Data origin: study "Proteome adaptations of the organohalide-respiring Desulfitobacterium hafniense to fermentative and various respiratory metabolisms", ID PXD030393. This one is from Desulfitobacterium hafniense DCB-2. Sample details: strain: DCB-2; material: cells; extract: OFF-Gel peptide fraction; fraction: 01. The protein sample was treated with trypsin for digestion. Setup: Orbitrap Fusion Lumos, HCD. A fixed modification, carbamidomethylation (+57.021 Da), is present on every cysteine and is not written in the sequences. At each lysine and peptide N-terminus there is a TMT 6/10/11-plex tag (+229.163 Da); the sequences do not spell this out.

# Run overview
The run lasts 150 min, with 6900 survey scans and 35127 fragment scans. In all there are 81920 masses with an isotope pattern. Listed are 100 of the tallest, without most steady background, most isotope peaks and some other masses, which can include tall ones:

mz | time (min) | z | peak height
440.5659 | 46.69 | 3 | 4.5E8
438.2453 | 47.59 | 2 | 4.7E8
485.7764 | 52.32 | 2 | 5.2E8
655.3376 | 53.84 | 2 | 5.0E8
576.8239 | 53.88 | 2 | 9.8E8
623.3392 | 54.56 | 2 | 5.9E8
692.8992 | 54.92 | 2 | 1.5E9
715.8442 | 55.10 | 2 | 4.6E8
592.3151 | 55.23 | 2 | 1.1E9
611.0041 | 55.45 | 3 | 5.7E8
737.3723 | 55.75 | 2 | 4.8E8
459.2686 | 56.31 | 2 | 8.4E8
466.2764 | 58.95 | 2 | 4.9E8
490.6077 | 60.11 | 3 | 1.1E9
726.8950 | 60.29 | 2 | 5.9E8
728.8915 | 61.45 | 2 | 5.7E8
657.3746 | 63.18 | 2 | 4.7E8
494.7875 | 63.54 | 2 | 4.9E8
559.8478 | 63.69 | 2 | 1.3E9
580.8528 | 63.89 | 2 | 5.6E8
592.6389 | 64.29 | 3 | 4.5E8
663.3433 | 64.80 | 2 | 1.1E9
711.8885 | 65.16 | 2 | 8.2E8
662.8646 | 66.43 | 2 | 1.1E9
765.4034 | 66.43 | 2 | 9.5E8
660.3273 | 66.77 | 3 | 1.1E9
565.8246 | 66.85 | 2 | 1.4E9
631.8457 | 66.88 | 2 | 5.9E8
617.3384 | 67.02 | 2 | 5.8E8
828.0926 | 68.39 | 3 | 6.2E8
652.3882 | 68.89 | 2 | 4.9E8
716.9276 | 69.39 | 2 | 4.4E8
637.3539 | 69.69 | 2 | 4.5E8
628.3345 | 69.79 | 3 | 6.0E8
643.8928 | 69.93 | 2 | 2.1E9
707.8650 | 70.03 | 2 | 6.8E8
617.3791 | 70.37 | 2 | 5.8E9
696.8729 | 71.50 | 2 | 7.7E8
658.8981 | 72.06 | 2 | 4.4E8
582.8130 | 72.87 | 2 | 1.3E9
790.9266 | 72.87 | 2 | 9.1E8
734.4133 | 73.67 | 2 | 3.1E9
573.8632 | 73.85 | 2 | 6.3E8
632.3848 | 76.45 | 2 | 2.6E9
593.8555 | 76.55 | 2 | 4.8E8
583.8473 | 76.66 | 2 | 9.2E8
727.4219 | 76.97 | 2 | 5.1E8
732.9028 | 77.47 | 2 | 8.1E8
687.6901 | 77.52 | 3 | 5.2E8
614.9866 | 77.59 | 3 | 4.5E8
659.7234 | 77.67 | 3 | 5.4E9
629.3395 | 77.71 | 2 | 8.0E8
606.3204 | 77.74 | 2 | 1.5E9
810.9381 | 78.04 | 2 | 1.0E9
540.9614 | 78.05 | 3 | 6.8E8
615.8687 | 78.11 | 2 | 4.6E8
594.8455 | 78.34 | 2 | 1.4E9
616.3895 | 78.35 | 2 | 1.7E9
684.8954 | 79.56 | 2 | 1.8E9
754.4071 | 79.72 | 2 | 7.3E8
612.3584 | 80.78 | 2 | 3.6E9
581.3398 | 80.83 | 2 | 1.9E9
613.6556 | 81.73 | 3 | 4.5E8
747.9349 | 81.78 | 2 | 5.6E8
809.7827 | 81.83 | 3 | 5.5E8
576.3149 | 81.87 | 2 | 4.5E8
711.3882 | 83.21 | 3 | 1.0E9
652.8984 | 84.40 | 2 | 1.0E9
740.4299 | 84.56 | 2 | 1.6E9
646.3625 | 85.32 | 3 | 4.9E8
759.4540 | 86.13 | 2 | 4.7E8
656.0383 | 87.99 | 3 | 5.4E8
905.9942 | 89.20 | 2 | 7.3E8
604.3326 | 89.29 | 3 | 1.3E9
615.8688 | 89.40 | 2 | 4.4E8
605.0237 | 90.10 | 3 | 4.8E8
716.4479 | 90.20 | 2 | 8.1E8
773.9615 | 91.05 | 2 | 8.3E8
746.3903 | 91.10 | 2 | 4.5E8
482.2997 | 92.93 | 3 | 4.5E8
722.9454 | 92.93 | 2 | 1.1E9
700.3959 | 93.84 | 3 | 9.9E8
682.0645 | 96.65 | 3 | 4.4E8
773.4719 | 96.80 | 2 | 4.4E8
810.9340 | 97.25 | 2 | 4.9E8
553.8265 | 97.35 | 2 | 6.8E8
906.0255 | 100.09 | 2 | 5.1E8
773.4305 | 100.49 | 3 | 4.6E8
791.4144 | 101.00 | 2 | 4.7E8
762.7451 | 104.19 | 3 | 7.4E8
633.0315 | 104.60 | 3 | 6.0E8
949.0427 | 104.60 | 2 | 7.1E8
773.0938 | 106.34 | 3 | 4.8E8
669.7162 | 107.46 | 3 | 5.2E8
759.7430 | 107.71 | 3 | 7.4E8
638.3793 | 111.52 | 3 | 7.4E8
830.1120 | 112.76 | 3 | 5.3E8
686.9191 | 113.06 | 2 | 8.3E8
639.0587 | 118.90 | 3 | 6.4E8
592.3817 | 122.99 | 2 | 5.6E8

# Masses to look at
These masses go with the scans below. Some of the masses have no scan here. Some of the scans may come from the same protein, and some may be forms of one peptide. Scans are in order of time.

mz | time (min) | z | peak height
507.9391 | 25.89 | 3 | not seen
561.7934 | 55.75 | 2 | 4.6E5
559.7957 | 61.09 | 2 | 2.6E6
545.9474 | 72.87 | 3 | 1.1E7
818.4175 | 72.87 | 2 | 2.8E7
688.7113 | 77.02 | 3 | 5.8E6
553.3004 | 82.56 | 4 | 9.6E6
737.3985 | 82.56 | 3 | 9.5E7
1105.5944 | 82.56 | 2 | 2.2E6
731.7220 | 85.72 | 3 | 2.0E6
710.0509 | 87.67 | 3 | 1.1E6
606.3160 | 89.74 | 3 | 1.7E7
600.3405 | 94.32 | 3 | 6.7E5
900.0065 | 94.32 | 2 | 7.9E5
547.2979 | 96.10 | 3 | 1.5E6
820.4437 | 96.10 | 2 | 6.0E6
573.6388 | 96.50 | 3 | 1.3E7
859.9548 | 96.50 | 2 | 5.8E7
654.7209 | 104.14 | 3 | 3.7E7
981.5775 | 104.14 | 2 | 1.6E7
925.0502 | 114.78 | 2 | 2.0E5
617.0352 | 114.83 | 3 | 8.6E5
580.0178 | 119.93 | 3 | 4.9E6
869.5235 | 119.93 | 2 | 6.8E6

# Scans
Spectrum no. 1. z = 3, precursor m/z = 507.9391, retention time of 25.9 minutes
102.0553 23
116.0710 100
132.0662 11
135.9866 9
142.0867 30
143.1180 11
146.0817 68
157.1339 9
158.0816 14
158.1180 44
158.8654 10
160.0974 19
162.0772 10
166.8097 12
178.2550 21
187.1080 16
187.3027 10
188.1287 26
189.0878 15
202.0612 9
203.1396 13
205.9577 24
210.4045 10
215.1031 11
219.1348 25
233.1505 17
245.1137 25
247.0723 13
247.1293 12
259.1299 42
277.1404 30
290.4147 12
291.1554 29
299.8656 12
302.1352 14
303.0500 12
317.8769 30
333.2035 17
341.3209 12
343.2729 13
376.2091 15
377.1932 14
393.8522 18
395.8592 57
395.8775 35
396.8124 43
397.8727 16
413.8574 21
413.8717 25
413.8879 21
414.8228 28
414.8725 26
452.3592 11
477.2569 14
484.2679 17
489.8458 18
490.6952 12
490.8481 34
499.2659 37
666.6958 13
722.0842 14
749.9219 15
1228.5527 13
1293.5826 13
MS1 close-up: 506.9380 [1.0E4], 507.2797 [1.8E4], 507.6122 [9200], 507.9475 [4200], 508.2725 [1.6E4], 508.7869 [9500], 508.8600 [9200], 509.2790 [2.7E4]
Explained peaks: none
Best hit: unidentified

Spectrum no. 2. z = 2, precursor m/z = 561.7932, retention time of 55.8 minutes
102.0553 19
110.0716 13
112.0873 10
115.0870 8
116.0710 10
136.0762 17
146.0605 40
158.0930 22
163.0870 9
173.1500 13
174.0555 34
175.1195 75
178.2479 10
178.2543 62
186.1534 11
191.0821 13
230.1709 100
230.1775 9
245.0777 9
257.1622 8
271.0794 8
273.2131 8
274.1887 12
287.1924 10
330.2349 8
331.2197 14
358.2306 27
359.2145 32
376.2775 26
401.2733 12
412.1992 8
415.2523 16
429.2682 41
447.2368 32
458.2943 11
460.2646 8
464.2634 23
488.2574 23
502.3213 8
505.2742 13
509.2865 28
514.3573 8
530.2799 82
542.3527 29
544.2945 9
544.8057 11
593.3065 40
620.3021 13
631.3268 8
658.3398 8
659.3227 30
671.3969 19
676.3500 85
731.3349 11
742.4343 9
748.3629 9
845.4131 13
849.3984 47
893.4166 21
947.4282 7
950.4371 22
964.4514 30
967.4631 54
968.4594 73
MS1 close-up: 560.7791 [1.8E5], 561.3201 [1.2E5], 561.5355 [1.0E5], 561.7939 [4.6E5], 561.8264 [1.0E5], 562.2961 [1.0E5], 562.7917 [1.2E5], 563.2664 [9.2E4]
Explained peaks:
y1 +R	175.1195
y2 +V	274.1887
y3 +W(kyn)	464.2634
y4 +E	593.3065
b1 +G	287.1924
b2 +Q	415.2523
b3 +D	530.2799
b4 +E	659.3227
b5 +W(kyn)	849.3984
y1-17	158.0930
y2-17	257.1622
y3-17	447.2368
a4	631.3268
immonium E	102.0553
immonium R-17	112.0873
whole tag	230.1709
Best hit: GQDEW(kyn)VR (fairly confident)
Protein: Molybdopterin oxidoreductase (Dhaf_1950, B8FR75)

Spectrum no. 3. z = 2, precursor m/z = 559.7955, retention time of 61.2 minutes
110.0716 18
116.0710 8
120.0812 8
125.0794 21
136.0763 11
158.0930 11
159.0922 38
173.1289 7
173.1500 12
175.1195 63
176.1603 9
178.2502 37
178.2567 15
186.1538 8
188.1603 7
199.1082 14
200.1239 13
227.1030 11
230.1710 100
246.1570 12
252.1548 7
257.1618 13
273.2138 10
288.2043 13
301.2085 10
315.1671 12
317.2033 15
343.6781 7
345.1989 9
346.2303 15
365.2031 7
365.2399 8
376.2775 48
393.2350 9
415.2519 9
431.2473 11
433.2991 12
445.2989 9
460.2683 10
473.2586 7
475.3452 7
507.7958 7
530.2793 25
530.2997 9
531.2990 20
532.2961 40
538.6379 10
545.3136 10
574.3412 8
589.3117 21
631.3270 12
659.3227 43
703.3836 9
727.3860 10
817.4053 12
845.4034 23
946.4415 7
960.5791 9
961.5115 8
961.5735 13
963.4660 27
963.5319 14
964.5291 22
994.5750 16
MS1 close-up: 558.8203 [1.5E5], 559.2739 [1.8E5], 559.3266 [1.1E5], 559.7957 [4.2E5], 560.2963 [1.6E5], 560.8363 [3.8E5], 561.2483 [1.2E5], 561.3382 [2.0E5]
Relative to scan 2, this peptide measures about 4.00 Da lighter. The peaks in common include scan 2's b2, b3, b4 and y1. Shifted by that mass: that scan's b5 to 845.4034, y3 to 460.2683, y4 to 589.3117.
Explained peaks:
y1 +R	175.1195
y3 +WV	460.2683
y4 +E	589.3117
b2 +GQ	415.2519
b3 +D	530.2793
b4 +E	659.3227
b5 +W	845.4034
y1-17	158.0930
y2-17	257.1618
a4	631.3270
a5	817.4053
immonium W	159.0922
whole tag	230.1710
Best hit: GQDEWVR (fairly confident)
Protein: Molybdopterin oxidoreductase (Dhaf_1950, B8FR75)

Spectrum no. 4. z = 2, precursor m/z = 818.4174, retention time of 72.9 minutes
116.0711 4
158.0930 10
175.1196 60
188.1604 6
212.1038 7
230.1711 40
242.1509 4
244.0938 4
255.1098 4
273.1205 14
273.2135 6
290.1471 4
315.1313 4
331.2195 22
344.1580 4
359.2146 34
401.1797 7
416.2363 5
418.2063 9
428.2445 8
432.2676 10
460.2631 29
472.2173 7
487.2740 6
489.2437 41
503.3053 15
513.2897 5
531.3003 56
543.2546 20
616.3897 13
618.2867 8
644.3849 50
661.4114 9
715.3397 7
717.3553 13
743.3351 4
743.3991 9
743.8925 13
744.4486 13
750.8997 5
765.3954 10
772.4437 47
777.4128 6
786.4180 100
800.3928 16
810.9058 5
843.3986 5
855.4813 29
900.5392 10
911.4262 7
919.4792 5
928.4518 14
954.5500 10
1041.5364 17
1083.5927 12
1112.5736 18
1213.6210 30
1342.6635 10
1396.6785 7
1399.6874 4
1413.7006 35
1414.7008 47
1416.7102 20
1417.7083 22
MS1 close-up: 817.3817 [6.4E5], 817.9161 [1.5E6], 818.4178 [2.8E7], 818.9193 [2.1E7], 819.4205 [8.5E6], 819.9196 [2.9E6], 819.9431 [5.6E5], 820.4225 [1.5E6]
Explained peaks:
y1 +R	175.1196
y2 +D	290.1471
y4 +GA	418.2063
y5 +A	489.2437
y6 +E	618.2867
y7 +V	717.3553
b1 +E	359.2146
b2 +T	460.2631
b3 +A	531.3003
b4 +L	644.3849
b5 +Q	772.4437
b6 +M(ox)	919.4792
y1-17	158.0930
y2-17	273.1205
y3-17	344.1580
y4-17	401.1797
y5-17	472.2173
y8-64	800.3928
y9-64	928.4518
y10-64	1041.5364
y11-64	1112.5736
y12-64	1213.6210
b3-18	513.2897
b6-64	855.4813
b7-64	954.5500
b8-64	1083.5927
a1	331.2195
a2	432.2676
a3	503.3053
a4	616.3897
a5	744.4486
precursor-64^2	786.4180
int(LQ)	242.1509
int(GAD)	244.0938
int(AGAD)	315.1313
whole tag	230.1711
Best hit: ETALQM(ox)VEAGADR (confident)
Protein: Deoxyribose-phosphate aldolase (deoC, B8FUK9)

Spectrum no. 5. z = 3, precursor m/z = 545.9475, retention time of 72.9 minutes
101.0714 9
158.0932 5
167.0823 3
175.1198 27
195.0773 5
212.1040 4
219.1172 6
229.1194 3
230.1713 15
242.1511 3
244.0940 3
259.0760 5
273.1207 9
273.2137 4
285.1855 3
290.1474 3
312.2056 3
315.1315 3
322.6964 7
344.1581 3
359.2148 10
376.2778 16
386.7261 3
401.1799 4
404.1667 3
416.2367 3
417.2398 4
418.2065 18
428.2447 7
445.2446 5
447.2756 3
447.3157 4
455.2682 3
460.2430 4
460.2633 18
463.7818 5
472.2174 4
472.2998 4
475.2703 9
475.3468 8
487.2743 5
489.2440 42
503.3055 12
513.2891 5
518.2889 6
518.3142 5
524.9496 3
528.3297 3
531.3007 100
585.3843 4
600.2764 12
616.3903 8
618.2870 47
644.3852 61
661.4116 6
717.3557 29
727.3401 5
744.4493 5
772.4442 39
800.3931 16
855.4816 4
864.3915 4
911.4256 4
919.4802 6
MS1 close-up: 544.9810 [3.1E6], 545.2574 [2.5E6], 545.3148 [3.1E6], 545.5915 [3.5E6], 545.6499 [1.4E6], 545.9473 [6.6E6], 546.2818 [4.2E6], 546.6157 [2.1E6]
Same neutral mass as scan 4, in a different charge state and at about the same time. Shared peaks include that scan's b5, b6, y1, y2, y4, y5, y6 and y7.
Explained peaks:
y1 +R	175.1198
y2 +D	290.1474
y4 +GA	418.2065
y5 +A	489.2440
y6 +E	618.2870
y7 +V	717.3557
y8 +M(ox)	864.3915
b1 +E	359.2148
b2 +T	460.2633
b3 +A	531.3007
b4 +L	644.3852
b5 +Q	772.4442
b6 +M(ox)	919.4802
y1-17	158.0932
y2-17	273.1207
y3-17	344.1581
y4-17	401.1799
y5-17	472.2174
y6-18	600.2764
y8-64	800.3931
b3-18	513.2891
b6-64	855.4816
a3	503.3055
a4	616.3903
a5	744.4493
int(VE)	229.1194
int(LQ)	242.1511
int(GAD)	244.0940
int(AGAD)	315.1315
immonium Q	101.0714
whole tag	230.1713
Best hit: ETALQM(ox)VEAGADR (confident)
Protein: Deoxyribose-phosphate aldolase (deoC, B8FUK9)

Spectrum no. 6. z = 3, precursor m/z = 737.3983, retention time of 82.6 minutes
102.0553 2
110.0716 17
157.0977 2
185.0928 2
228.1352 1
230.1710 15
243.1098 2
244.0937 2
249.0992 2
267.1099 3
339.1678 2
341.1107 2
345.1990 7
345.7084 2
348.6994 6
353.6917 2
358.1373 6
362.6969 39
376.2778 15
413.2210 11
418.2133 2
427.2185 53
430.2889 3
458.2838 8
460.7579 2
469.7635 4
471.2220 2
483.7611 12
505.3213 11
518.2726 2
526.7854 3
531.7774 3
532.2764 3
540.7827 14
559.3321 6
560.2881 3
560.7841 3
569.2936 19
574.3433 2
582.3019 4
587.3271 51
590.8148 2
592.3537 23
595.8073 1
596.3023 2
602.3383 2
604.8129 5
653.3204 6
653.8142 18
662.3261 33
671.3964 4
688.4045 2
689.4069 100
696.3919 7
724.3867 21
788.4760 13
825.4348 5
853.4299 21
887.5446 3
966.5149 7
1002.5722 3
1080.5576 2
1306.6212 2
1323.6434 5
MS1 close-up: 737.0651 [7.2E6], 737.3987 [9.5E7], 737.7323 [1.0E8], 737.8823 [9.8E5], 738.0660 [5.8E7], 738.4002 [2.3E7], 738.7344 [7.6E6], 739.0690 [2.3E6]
Explained peaks:
y1 +K	376.2778
y2 +E	505.3213
y3 +S	592.3537
y4 +P	689.4069
y5 +V	788.4760
y6 +V	887.5446
y7 +D	1002.5722
b1 +D	345.1990
b2 +L	458.2838
b3 +E	587.3271
b4 +H	724.3867
b4^2	362.6969
b5 +E	853.4299
b5^2	427.2185
b6 +L	966.5149
b6^2	483.7611
b7 +N	1080.5576
b7^2	540.7827
b8^2 +G	569.2936
b9^2 +A	604.8129
b10 +D	1323.6434
b10^2	662.3261
y3-18	574.3433
y4-18	671.3964
b4-18^2	353.6917
b5-18^2	418.2133
b7-18^2	531.7774
b8-18^2	560.2881
b8-17^2	560.7841
b9-18^2	595.8073
b9-17^2	596.3023
b10-17	1306.6212
b10-18^2	653.3204
b10-17^2	653.8142
a2	430.2889
a3	559.3321
a4	696.3919
a5	825.4348
int(PS-28)	157.0977
int(PS)	185.0928
int(LN)	228.1352
int(NGA)	243.1098
int(GAD)	244.0937
int(EH-18)	249.0992
int(EH)	267.1099
int(NGAD)	358.1373
immonium E	102.0553
immonium H	110.0716
whole tag	230.1710
b7-18^2 isotope	532.2764
Best hit: DLEHELNGADVVPSEK (confident)
Protein: GreA/GreB family elongation factor (Dhaf_4883, B8G0E1)

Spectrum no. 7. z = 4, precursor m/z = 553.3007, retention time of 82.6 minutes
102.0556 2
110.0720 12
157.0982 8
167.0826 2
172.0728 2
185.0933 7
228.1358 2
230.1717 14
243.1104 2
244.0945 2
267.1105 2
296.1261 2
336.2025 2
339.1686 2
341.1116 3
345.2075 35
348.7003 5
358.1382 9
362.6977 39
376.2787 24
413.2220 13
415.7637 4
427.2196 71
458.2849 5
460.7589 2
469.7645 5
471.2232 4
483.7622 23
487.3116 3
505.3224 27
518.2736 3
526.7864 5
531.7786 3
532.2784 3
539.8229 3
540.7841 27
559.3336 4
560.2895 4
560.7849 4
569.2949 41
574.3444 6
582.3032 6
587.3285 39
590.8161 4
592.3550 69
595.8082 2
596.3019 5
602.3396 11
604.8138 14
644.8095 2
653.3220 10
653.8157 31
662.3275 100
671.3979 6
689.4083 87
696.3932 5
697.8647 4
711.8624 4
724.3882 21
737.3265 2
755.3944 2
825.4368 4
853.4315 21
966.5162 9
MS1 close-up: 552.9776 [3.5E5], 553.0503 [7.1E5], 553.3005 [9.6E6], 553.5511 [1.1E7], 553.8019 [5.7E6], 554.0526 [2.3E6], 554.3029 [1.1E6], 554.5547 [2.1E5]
The same neutral mass as scan 6, in a different charge state and at about the same time. Shared peaks include that scan's b7^2, b8^2, b9^2, b10^2, y1, y2, y3 and y4.
Explained peaks:
y1 +K	376.2787
y2 +E	505.3224
y3 +S	592.3550
y4 +P	689.4083
y4^2	345.2075
b2 +DL	458.2849
b3 +E	587.3285
b4 +H	724.3882
b4^2	362.6977
b5 +E	853.4315
b5^2	427.2196
b6 +L	966.5162
b6^2	483.7622
b7^2 +N	540.7841
b8^2 +G	569.2949
b9^2 +A	604.8138
b10^2 +D	662.3275
b11^2 +V	711.8624
y2-18	487.3116
y3-18	574.3444
y4-18	671.3979
y4-18^2	336.2025
b7-18^2	531.7786
b8-18^2	560.2895
b8-17^2	560.7849
b9-18^2	595.8082
b9-17^2	596.3019
b10-18^2	653.3220
b10-17^2	653.8157
a3	559.3336
a4	696.3932
a5	825.4368
int(PS-28)	157.0982
int(PS-18)	167.0826
int(NG)	172.0728
int(PS)	185.0933
int(LN)	228.1358
int(NGA)	243.1104
int(GAD)	244.0945
int(EH)	267.1105
int(NGAD)	358.1382
immonium E	102.0556
immonium H	110.0720
whole tag	230.1717
b7-18^2 isotope	532.2784
Best hit: DLEHELNGADVVPSEK (confident)
Protein: GreA/GreB family elongation factor (Dhaf_4883, B8G0E1)

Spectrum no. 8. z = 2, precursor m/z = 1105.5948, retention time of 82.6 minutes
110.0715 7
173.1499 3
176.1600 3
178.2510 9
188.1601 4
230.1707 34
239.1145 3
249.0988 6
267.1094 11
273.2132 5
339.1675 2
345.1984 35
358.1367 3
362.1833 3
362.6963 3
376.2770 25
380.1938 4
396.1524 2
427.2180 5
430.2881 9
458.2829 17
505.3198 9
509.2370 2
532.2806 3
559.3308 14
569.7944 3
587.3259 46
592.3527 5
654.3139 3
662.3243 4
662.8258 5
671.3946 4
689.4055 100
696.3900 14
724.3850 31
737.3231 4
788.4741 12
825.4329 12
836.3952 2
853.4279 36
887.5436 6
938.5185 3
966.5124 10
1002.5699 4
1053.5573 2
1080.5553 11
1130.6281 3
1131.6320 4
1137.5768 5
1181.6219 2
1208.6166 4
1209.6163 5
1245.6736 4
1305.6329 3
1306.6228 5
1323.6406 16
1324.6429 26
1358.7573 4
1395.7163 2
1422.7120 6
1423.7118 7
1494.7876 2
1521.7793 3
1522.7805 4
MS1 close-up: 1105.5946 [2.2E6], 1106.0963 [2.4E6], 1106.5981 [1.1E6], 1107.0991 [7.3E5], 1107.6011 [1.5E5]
Same neutral mass as scan 7, in a different charge state and at about the same time. The peaks in common include scan 7's b4, b5, b6, b10^2, y1, y2, y3 and y4.
Explained peaks:
y1 +K	376.2770
y2 +E	505.3198
y3 +S	592.3527
y4 +P	689.4055
y5 +V	788.4741
y6 +V	887.5436
y7 +D	1002.5699
y9 +GA	1130.6281
b1 +D	345.1984
b2 +L	458.2829
b3 +E	587.3259
b4 +H	724.3850
b5 +E	853.4279
b6 +L	966.5124
b7 +N	1080.5553
b8 +G	1137.5768
b9 +A	1208.6166
b10 +D	1323.6406
b10^2	662.3243
b11 +V	1422.7120
b12 +V	1521.7793
y4-18	671.3946
b10-18	1305.6329
b10-17	1306.6228
a2	430.2881
a3	559.3308
a4	696.3900
a5	825.4329
a6	938.5185
int(EH-28)	239.1145
int(EH-18)	249.0988
int(EH)	267.1094
int(NGAD)	358.1367
int(LEH-18)	362.1833
int(LEH)	380.1938
int(EHE)	396.1524
int(LEHE)	509.2370
immonium H	110.0715
whole tag	230.1707
b10^2 isotope	662.8258
y9 isotope	1131.6320
b9 isotope	1209.6163
b10 isotope	1324.6429
b11 isotope	1423.7118
b12 isotope	1522.7805
Best hit: DLEHELNGADVVPSEK (confident)
Protein: GreA/GreB family elongation factor (Dhaf_4883, B8G0E1)

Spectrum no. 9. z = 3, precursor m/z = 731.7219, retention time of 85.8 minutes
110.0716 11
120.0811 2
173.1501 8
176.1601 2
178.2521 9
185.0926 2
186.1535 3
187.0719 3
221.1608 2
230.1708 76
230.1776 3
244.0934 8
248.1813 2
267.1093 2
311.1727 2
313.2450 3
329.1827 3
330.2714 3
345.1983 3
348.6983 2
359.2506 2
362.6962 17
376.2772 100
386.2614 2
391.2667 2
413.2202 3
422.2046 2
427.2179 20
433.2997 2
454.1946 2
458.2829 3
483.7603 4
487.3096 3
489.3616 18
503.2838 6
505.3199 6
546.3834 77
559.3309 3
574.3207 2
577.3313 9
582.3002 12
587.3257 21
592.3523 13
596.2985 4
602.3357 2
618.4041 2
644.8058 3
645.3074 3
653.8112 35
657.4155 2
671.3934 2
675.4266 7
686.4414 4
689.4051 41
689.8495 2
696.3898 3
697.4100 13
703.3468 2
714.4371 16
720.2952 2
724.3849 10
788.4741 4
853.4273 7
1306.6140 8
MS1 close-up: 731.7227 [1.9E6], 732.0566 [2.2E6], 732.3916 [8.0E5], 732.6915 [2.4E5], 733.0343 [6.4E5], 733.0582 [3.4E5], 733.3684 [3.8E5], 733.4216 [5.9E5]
Compared with scan 6, this peptide measures about 17.03 Da lighter. Recurring here: that scan's b5, b5^2, b6^2, y1, y2, y3, y4 and y5. Shifted by that mass, divided by the ion's charge: that scan's b9^2 to 596.2985, b10 to 1306.6140, b10^2 to 653.8112.
Explained peaks:
y1 +K	376.2772
y2 +E	505.3199
y3 +S	592.3523
y4 +P	689.4051
y5 +V	788.4741
b1 +D	345.1983
b2 +L	458.2829
b3 +E	587.3257
b4 +H	724.3849
b4^2	362.6962
b5 +E	853.4273
b5^2	427.2179
b6^2 +L	483.7603
b9^2 +N(-nh3)GA	596.2985
b10 +D	1306.6140
b10^2	653.8112
b11^2 +V	703.3468
y1-17	359.2506
y2-18	487.3096
y4-18	671.3934
b10-18^2	644.8058
a3	559.3309
a4	696.3898
int(PS)	185.0926
int(AD)	187.0719
int(GAD)	244.0934
int(EH)	267.1093
immonium H	110.0716
whole tag	230.1708
b10-18^2 isotope	645.3074
Best hit: DLEHELN(-nh3)GADVVPSEK (leaning)
Protein: GreA/GreB family elongation factor (Dhaf_4883, B8G0E1), if the peptide is right

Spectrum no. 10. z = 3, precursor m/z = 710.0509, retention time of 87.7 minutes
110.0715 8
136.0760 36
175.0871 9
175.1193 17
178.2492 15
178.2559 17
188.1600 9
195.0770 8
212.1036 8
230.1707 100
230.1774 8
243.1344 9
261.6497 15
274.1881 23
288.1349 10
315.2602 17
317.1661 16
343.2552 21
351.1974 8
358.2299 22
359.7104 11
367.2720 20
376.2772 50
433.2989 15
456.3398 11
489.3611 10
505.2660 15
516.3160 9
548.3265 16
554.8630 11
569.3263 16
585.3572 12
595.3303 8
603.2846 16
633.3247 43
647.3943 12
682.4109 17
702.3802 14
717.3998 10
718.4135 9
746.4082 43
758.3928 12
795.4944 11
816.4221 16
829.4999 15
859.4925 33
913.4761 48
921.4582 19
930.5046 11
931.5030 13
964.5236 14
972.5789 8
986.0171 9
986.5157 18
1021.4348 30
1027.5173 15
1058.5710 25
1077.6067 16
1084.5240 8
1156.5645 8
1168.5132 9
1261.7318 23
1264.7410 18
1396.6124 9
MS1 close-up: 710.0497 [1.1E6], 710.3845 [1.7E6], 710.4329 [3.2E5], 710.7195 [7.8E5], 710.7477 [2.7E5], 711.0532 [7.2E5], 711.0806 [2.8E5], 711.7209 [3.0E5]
Explained peaks:
y1 +R	175.1193
y2 +V	274.1881
y4 +LE	516.3160
y6 +GE	702.3802
y7 +N	816.4221
y8 +P	913.4761
y9 +N	1027.5173
y10 +E	1156.5645
b1 +Q	358.2299
b2 +M(ox)	505.2660
b3 +Q	633.3247
b4 +I	746.4082
b5 +L	859.4925
b6 +L	972.5789
b3-64	569.3263
b4-64	682.4109
b5-64	795.4944
a4	718.4135
whole tag	230.1707
Best hit: QM(ox)QILLENPNGELEVR (confident)
Protein: Exodeoxyribonuclease 7 small subunit (xseB, Q24V01)

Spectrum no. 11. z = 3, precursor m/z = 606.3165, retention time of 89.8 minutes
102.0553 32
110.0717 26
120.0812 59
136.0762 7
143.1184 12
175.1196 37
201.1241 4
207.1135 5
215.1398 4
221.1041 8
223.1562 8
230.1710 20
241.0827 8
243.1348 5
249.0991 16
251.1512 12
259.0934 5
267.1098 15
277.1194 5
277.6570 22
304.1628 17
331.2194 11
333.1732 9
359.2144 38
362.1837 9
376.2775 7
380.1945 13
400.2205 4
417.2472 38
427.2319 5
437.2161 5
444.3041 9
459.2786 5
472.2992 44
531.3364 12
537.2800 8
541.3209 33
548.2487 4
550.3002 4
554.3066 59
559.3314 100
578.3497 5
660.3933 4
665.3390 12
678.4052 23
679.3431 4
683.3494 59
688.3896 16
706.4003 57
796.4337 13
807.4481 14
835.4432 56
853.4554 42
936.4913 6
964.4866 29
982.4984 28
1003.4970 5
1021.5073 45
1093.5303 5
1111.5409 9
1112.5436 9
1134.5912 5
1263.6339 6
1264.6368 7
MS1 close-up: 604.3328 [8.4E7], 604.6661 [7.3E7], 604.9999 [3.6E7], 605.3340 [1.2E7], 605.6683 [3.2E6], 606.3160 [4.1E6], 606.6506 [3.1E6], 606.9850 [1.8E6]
Explained peaks:
y1 +R	175.1196
y2 +E	304.1628
y3 +L	417.2472
y4 +H	554.3066
y4^2	277.6570
y5 +E	683.3494
y6 +I	796.4337
y7 +G	853.4554
y7^2	427.2319
y8 +E	982.4984
y9 +E	1111.5409
b1 +E	359.2144
b2 +L	472.2992
b3 +S	559.3314
b4 +F	706.4003
b5 +E	835.4432
b6 +E	964.4866
b7 +G	1021.5073
b8 +I	1134.5912
b9 +E	1263.6339
y3-17	400.2205
y4-17	537.2800
y5-18	665.3390
y5-18^2	333.1732
y9-18	1093.5303
b3-18	541.3209
b4-18	688.3896
b7-18	1003.4970
a1	331.2194
a2	444.3041
a3	531.3364
a4	678.4052
a5	807.4481
a6	936.4913
int(LS)	201.1241
int(IE-28)	215.1398
int(HL-28)	223.1562
int(EE-18)	241.0827
int(IE)	243.1348
int(EH-18)	249.0991
int(HL)	251.1512
int(EE)	259.0934
int(EH)	267.1098
int(FE)	277.1194
int(IEH-18)	362.1837
int(IEH)	380.1945
int(GIEH)	437.2161
immonium E	102.0553
immonium H	110.0717
immonium F	120.0812
whole tag	230.1710
y9 isotope	1112.5436
b9 isotope	1264.6368
Best hit: ELSFEEGIEHLER (confident)
Protein: Exodeoxyribonuclease 7 small subunit (xseB, Q24V01)

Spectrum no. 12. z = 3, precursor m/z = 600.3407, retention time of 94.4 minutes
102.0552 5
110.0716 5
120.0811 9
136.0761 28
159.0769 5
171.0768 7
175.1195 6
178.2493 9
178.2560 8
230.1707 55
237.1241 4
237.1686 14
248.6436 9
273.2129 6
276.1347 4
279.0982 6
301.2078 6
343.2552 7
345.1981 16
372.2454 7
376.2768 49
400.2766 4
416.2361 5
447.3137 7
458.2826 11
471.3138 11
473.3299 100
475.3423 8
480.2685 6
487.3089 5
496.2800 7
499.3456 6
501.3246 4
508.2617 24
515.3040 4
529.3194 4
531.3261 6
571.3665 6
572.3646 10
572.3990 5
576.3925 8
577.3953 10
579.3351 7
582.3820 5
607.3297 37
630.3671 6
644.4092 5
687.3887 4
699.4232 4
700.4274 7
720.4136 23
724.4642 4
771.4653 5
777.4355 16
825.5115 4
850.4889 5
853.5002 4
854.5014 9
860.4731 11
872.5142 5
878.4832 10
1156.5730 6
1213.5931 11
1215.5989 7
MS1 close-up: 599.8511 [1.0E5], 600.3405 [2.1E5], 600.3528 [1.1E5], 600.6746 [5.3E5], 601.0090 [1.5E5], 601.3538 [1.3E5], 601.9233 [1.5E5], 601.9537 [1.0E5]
Explained peaks:
y1 +K	376.2768
y2 +P	473.3299
y2^2	237.1686
b1 +D	345.1981
b2 +Y	508.2617
b3 +V	607.3297
b4 +L	720.4136
b5 +G	777.4355
b6 +T	878.4832
b8 +YD	1156.5730
b9 +G	1213.5931
b6-18	860.4731
a2	480.2685
a3	579.3351
a6	850.4889
int(GT)	159.0769
int(YD)	279.0982
immonium Y	136.0761
whole tag	230.1707
Best hit: DYVLGTYDGIPK (confident)
Protein: Molybdopterin oxidoreductase (Dhaf_1950, B8FR75)

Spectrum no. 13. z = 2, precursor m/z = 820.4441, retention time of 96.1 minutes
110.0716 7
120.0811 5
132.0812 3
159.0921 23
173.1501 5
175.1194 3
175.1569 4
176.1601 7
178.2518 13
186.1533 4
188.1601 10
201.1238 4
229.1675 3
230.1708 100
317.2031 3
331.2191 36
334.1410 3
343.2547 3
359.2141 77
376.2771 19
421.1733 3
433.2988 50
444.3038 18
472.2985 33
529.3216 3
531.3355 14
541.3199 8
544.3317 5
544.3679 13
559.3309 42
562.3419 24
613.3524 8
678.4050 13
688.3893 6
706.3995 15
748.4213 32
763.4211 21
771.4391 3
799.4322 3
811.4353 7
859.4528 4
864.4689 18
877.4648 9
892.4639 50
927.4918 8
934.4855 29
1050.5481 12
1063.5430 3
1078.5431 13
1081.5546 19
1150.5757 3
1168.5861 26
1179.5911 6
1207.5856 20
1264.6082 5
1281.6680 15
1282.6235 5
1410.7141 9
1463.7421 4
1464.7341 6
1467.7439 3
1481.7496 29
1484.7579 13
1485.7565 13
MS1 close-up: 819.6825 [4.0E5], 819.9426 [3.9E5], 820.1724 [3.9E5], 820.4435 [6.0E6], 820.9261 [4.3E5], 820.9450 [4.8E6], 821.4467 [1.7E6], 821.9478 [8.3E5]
Explained peaks:
y1 +K	376.2771
y2 +G	433.2988
y3 +E	562.3419
y4 +W	748.4213
y5 +E	877.4648
y6 +G	934.4855
y7 +F	1081.5546
y8 +S	1168.5861
y9 +L	1281.6680
b1 +E	359.2141
b2 +L	472.2985
b3 +S	559.3309
b4 +F	706.3995
b5 +G	763.4211
b6 +E	892.4639
b7 +W	1078.5431
b8 +E	1207.5856
b9 +G	1264.6082
y3-18	544.3317
y5-18	859.4528
y7-18	1063.5430
y8-18	1150.5757
b3-18	541.3199
b4-18	688.3893
a1	331.2191
a2	444.3038
a3	531.3355
a4	678.4050
a6	864.4689
a7	1050.5481
a8	1179.5911
precursor-18^2	811.4353
int(LS)	201.1238
int(FGE)	334.1410
int(SFGE)	421.1733
immonium F	120.0811
immonium W	159.0921
whole tag	230.1708
Best hit: ELSFGEWEGK (confident)
Protein: Phosphoglycerate mutase (Dhaf_2989, B8FYT9)

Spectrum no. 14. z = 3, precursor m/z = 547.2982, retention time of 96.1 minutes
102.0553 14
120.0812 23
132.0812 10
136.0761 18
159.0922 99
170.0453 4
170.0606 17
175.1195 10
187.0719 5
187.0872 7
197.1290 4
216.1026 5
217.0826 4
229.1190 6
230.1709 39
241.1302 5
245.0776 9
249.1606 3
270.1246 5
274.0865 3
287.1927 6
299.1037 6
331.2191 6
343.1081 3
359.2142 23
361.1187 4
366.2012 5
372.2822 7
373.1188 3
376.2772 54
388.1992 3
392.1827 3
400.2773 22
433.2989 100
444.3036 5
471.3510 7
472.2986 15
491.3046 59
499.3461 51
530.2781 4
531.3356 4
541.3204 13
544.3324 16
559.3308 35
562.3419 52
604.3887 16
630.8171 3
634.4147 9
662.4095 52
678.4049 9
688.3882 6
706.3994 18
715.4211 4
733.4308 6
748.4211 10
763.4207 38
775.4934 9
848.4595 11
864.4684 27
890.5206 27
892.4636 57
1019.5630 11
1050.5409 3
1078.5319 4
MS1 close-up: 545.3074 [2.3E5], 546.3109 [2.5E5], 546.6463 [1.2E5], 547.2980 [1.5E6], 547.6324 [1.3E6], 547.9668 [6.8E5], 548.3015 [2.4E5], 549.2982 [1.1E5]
The same neutral mass as scan 13, at another charge and at about the same time. Recurring here: that scan's b3, b4, b5, b6, y1, y2, y3 and y4.
Explained peaks:
y1 +K	376.2772
y2 +G	433.2989
y3 +E	562.3419
y4 +W	748.4211
b1 +E	359.2142
b2 +L	472.2986
b3 +S	559.3308
b4 +F	706.3994
b5 +G	763.4207
b6 +E	892.4636
y3-18	544.3324
y4-17^2	366.2012
b3-18	541.3204
b4-18	688.3882
a1	331.2191
a2	444.3036
a3	531.3356
a4	678.4049
a6	864.4684
int(GE)	187.0719
immonium E	102.0553
immonium F	120.0812
immonium W	159.0922
whole tag	230.1709
Best hit: ELSFGEWEGK (confident)
Protein: Phosphoglycerate mutase (Dhaf_2989, B8FYT9)

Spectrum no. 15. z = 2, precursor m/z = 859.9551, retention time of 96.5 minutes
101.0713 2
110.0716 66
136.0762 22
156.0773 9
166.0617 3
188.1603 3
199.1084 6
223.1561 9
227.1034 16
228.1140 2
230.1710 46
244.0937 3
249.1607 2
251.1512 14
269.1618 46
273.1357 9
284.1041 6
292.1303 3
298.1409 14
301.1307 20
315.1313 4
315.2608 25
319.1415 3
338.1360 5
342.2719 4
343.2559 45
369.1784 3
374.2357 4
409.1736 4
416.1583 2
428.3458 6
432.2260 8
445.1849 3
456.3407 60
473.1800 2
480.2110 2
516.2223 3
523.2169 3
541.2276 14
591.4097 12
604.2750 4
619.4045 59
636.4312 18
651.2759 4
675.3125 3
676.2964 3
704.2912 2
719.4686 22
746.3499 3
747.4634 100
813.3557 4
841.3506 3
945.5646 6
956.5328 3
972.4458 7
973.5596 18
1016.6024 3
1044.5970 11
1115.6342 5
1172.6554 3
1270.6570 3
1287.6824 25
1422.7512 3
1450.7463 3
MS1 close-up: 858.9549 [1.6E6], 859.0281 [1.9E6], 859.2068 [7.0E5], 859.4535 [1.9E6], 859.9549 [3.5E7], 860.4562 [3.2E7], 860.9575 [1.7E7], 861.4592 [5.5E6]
Explained peaks:
y2 +HL	269.1618
y3 +Y	432.2260
y5 +GD	604.2750
y6 +A	675.3125
y7 +A	746.3499
y9 +PE	972.4458
b1 +I	343.2559
b2 +L	456.3407
b3 +Y	619.4045
b4 +Q	747.4634
b6 +PE	973.5596
b7 +A	1044.5970
b8 +A	1115.6342
b9 +G	1172.6554
b10 +D	1287.6824
b11 +Y	1450.7463
y2-18	251.1512
b6-17	956.5328
b10-17	1270.6570
a1	315.2608
a2	428.3458
a3	591.4097
a4	719.4686
a6	945.5646
a7	1016.6024
a11	1422.7512
int(PE-28)	199.1084
int(PE)	227.1034
int(AGD)	244.0937
int(YH-28)	273.1357
int(YQ)	292.1303
int(PEA)	298.1409
int(YH)	301.1307
int(AAGD)	315.1313
int(PEAA)	369.1784
int(DYH)	416.1583
int(GDYH)	473.1800
int(PEAAGD)	541.2276
immonium Q	101.0713
immonium H	110.0716
immonium Y	136.0762
whole tag	230.1710
Best hit: ILYQPEAAGDYHL (confident)
Protein: GreA/GreB family elongation factor (Dhaf_4883, B8G0E1)

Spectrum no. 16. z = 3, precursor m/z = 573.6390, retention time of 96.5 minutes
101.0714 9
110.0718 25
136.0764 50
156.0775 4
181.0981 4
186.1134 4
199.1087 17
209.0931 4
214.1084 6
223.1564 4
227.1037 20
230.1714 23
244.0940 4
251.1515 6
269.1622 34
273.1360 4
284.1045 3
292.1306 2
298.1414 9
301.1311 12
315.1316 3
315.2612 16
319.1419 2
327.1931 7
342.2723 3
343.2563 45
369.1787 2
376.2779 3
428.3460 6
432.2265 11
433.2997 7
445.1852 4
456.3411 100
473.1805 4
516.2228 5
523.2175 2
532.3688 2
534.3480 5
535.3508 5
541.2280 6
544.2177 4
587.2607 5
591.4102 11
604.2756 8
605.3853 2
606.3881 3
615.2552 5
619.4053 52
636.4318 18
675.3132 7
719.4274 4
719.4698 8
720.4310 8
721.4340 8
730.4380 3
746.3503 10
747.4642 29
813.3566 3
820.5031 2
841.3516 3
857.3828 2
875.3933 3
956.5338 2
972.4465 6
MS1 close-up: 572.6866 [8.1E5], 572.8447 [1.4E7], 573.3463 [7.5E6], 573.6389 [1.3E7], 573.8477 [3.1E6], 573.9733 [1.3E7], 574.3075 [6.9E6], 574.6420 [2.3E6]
The same neutral mass as scan 15, in a different charge state and at about the same time. The peaks in common include scan 15's b3, b4, y2, y3, y5, y6, y7 and y9.
Explained peaks:
y2 +HL	269.1622
y3 +Y	432.2265
y5 +GD	604.2756
y6 +A	675.3132
y7 +A	746.3503
y8 +E	875.3933
y9 +P	972.4465
b1 +I	343.2563
b2 +L	456.3411
b3 +Y	619.4053
b4 +Q	747.4642
y2-18	251.1515
y8-18	857.3828
b4-17	730.4380
b6-17	956.5338
a1	315.2612
a2	428.3460
a3	591.4102
a4	719.4698
int(PE-28)	199.1087
int(PE-18)	209.0931
int(PE)	227.1037
int(AGD)	244.0940
int(YH-28)	273.1360
int(YQ)	292.1306
int(PEA)	298.1414
int(YH)	301.1311
int(AAGD)	315.1316
int(PEAA)	369.1787
int(GDYH)	473.1805
int(PEAAGD)	541.2280
immonium Q	101.0714
immonium H	110.0718
immonium Y	136.0764
whole tag	230.1714
Best hit: ILYQPEAAGDYHL (confident)
Protein: GreA/GreB family elongation factor (Dhaf_4883, B8G0E1)

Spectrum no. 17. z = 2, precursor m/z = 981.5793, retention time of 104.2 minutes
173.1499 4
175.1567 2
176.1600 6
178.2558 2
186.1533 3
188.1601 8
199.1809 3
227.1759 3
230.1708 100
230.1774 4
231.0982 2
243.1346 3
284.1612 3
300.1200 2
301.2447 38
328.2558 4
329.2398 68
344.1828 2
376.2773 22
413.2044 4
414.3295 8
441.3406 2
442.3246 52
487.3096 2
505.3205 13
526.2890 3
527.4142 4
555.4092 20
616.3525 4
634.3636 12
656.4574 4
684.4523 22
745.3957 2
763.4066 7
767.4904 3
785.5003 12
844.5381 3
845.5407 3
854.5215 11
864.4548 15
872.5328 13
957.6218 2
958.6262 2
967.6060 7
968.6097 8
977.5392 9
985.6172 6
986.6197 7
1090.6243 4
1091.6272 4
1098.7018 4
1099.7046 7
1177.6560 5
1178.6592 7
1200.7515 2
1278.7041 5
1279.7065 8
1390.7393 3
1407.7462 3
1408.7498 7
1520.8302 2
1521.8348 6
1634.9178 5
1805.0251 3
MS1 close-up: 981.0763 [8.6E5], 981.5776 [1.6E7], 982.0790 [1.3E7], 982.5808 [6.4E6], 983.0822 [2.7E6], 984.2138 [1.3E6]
Explained peaks:
y1 +K	376.2773
y2 +E	505.3205
y3 +E	634.3636
y4 +E	763.4066
y5 +T	864.4548
y6 +L	977.5392
y7 +L	1090.6243
y8 +S	1177.6560
y9 +T	1278.7041
y10 +E	1407.7462
y11 +I	1520.8302
b1 +V	329.2398
b2 +I	442.3246
b3 +I	555.4092
b4 +E	684.4523
b5 +T	785.5003
b6 +S	872.5328
b7 +L	985.6172
b8 +L	1098.7018
y2-18	487.3096
y3-18	616.3525
y4-18	745.3957
b5-18	767.4904
b6-18	854.5215
b7-18	967.6060
a1	301.2447
a2	414.3295
a3	527.4142
a4	656.4574
a6	844.5381
a7	957.6218
int(II-28)	199.1809
int(II)	227.1759
int(ET)	231.0982
int(IE)	243.1346
int(IET)	344.1828
whole tag	230.1708
a6 isotope	845.5407
a7 isotope	958.6262
b7-18 isotope	968.6097
b7 isotope	986.6197
y7 isotope	1091.6272
y8 isotope	1178.6592
Best hit: VIIETSLLTEEEK (confident)
Protein: Deoxyribose-phosphate aldolase (deoC, B8FUK9)

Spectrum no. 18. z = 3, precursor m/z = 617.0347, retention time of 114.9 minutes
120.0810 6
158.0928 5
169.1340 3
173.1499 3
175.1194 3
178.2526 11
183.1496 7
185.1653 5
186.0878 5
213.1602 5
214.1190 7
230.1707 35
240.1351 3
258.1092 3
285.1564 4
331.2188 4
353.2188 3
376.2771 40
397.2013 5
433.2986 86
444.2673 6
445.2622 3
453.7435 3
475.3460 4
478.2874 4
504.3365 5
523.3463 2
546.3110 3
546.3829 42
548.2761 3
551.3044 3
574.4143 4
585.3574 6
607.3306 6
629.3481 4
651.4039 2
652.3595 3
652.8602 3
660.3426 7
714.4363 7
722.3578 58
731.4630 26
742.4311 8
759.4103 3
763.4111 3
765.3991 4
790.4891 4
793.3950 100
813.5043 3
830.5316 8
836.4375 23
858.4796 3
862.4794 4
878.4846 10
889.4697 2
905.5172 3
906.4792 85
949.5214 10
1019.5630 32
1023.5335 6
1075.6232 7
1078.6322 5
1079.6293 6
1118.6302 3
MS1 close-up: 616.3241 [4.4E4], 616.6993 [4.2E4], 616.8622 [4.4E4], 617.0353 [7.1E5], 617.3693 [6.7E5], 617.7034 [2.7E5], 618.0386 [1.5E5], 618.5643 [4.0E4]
Explained peaks:
y1 +K	376.2771
y2 +G	433.2986
y3 +L	546.3829
y5 +NA	731.4630
y6 +V	830.5316
b1 +T	331.2188
b2 +F	478.2874
b3 +E	607.3306
b4 +D	722.3578
b5 +A	793.3950
b6 +I	906.4792
b7 +L	1019.5630
b8 +V	1118.6302
y5-17	714.4363
y6-17	813.5043
a5	765.3991
a6	878.4846
int(NA-28)	158.0928
int(LV-28)	185.1653
int(NA)	186.0878
int(LV)	213.1602
int(VN)	214.1190
int(VNA)	285.1564
immonium F	120.0810
whole tag	230.1707
Best hit: TFEDAILVNALGK (confident)
Protein: Fumarate reductase/succinate dehydrogenase flavoprotein domain protein (Dhaf_2984, B8FYT4)

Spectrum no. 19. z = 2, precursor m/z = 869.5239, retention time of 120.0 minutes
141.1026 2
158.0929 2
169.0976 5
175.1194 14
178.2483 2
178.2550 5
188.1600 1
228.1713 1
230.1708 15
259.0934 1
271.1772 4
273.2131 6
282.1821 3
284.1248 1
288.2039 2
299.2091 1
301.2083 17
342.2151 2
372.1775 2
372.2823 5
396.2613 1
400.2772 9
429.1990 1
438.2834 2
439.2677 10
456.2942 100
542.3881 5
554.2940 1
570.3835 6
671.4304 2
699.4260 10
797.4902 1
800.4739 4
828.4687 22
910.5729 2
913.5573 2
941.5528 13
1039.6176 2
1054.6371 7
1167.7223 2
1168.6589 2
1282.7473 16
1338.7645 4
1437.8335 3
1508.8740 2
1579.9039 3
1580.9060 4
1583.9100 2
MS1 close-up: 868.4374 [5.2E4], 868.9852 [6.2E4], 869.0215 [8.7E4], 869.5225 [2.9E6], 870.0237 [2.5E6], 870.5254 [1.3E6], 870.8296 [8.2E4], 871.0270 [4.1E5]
Explained peaks:
y1 +R	175.1194
y2 +L	288.2039
y4 +PA	456.2942
y7 +LLD	797.4902
y8 +I	910.5729
y9 +E	1039.6176
y10 +E	1168.6589
y12 +GI	1338.7645
y13 +V	1437.8335
b1 +A	301.2083
b2 +V	400.2772
b4 +GI	570.3835
b5 +E	699.4260
b6 +E	828.4687
b7 +I	941.5528
b8 +L	1054.6371
b9 +L	1167.7223
b10 +D	1282.7473
y1-17	158.0929
y2-17	271.1772
y3-17	342.2151
y4-18	438.2834
y4-17	439.2677
y5-17	554.2940
a1	273.2131
a2	372.2823
a4	542.3881
a5	671.4304
a6	800.4739
a7	913.5573
int(PA-28)	141.1026
int(PA)	169.0976
int(EE)	259.0934
int(PAL)	282.1821
int(DPA)	284.1248
int(IEE)	372.1775
int(GIEE)	429.1990
whole tag	230.1708
Best hit: AVGIEEILLDPALR (confident)
Protein: Phosphoglycerate mutase (Dhaf_2989, B8FYT9)

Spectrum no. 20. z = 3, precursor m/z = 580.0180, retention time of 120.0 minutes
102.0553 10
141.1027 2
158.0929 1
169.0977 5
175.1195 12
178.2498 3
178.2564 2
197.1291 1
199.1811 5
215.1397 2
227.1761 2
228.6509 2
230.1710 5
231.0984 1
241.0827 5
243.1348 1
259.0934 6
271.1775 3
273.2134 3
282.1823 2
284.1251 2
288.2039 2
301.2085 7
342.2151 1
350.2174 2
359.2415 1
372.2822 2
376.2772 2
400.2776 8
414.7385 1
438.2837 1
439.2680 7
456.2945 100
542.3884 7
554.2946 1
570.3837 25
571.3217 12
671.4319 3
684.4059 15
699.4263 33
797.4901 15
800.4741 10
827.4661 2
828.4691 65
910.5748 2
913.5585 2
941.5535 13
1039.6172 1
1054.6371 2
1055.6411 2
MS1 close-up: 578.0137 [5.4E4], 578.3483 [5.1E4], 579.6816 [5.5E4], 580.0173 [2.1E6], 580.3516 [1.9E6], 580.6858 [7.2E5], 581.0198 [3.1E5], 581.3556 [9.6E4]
The same neutral mass as scan 19, at another charge and at about the same time. Shared peaks include that scan's b7, b8, y1, y2, y4, y7, y8 and y9.
Explained peaks:
y1 +R	175.1195
y2 +L	288.2039
y3 +A	359.2415
y4 +P	456.2945
y4^2	228.6509
y5 +D	571.3217
y6 +L	684.4059
y7 +L	797.4901
y8 +I	910.5748
y9 +E	1039.6172
b1 +A	301.2085
b2 +V	400.2776
b4 +GI	570.3837
b5 +E	699.4263
b6 +E	828.4691
b7 +I	941.5535
b8 +L	1054.6371
y1-17	158.0929
y2-17	271.1775
y3-17	342.2151
y4-18	438.2837
y4-17	439.2680
y5-17	554.2946
a1	273.2134
a2	372.2822
a4	542.3884
a5	671.4319
a6	800.4741
a7	913.5585
int(PA-28)	141.1027
int(PA)	169.0977
int(IL-28)	199.1811
int(IE-28)	215.1397
int(IL)	227.1761
int(EE-28)	231.0984
int(EE-18)	241.0827
int(IE)	243.1348
int(EE)	259.0934
int(PAL)	282.1823
int(DPA)	284.1251
immonium E	102.0553
whole tag	230.1710
b8 isotope	1055.6411
Best hit: AVGIEEILLDPALR (confident)
Protein: Phosphoglycerate mutase (Dhaf_2989, B8FYT9)

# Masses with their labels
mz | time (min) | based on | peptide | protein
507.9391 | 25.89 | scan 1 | unknown | -
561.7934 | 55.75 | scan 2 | GQDEW(kyn)VR | Molybdopterin oxidoreductase (B8FR75)
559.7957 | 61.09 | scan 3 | GQDEWVR | Molybdopterin oxidoreductase (B8FR75)
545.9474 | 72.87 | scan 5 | ETALQM(ox)VEAGADR | deoC
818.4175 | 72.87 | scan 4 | ETALQM(ox)VEAGADR | deoC
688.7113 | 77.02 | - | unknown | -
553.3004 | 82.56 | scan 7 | DLEHELNGADVVPSEK | GreA/GreB family elongation factor (B8G0E1)
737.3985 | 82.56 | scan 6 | DLEHELNGADVVPSEK | GreA/GreB family elongation factor (B8G0E1)
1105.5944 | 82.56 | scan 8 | DLEHELNGADVVPSEK | GreA/GreB family elongation factor (B8G0E1)
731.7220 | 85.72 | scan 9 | DLEHELN(-nh3)GADVVPSEK (uncertain) | GreA/GreB family elongation factor (B8G0E1), if the peptide is right
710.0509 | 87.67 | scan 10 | QM(ox)QILLENPNGELEVR | xseB
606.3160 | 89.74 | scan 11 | ELSFEEGIEHLER | xseB
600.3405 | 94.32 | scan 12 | DYVLGTYDGIPK | Molybdopterin oxidoreductase (B8FR75)
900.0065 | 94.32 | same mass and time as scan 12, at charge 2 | DYVLGTYDGIPK | Molybdopterin oxidoreductase (B8FR75)
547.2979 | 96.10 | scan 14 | ELSFGEWEGK | Phosphoglycerate mutase (B8FYT9)
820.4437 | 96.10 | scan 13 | ELSFGEWEGK | Phosphoglycerate mutase (B8FYT9)
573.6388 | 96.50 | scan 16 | ILYQPEAAGDYHL | GreA/GreB family elongation factor (B8G0E1)
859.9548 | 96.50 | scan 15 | ILYQPEAAGDYHL | GreA/GreB family elongation factor (B8G0E1)
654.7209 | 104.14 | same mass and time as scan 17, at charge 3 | VIIETSLLTEEEK | deoC
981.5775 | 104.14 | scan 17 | VIIETSLLTEEEK | deoC
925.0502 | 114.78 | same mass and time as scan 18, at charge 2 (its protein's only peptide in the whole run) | TFEDAILVNALGK | Fumarate reductase/succinate dehydrogenase flavoprotein domain protein (B8FYT4) (rests on one peptide)
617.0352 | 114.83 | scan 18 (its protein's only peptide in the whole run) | TFEDAILVNALGK | Fumarate reductase/succinate dehydrogenase flavoprotein domain protein (B8FYT4) (rests on one peptide)
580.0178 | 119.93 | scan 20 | AVGIEEILLDPALR | Phosphoglycerate mutase (B8FYT9)
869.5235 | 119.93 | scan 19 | AVGIEEILLDPALR | Phosphoglycerate mutase (B8FYT9)

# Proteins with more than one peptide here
- Scans 2, 3 and 12: 2 peptides of Molybdopterin oxidoreductase (Dhaf_1950, B8FR75). These scans cover residues 133-139 and 330-341 of its 858 residues.
- Scans 4, 5 and 17: 2 peptides of Deoxyribose-phosphate aldolase (deoC, B8FUK9). These scans cover residues 128-140 and 194-206 of its 218 residues.
- Scans 6, 7, 8, 15 and 16: 2 peptides of GreA/GreB family elongation factor (Dhaf_4883, B8G0E1). These scans cover residues 36-51 and 126-138 of its 138 residues. Scan 9 may belong here too.
- Scans 10 and 11: 2 peptides of Exodeoxyribonuclease 7 small subunit (xseB, Q24V01). These scans cover residues 4-16 and 55-70 of its 78 residues.
- Scans 13, 14, 19 and 20: 2 peptides of Phosphoglycerate mutase (Dhaf_2989, B8FYT9). These scans cover residues 69-92 of its 217 residues.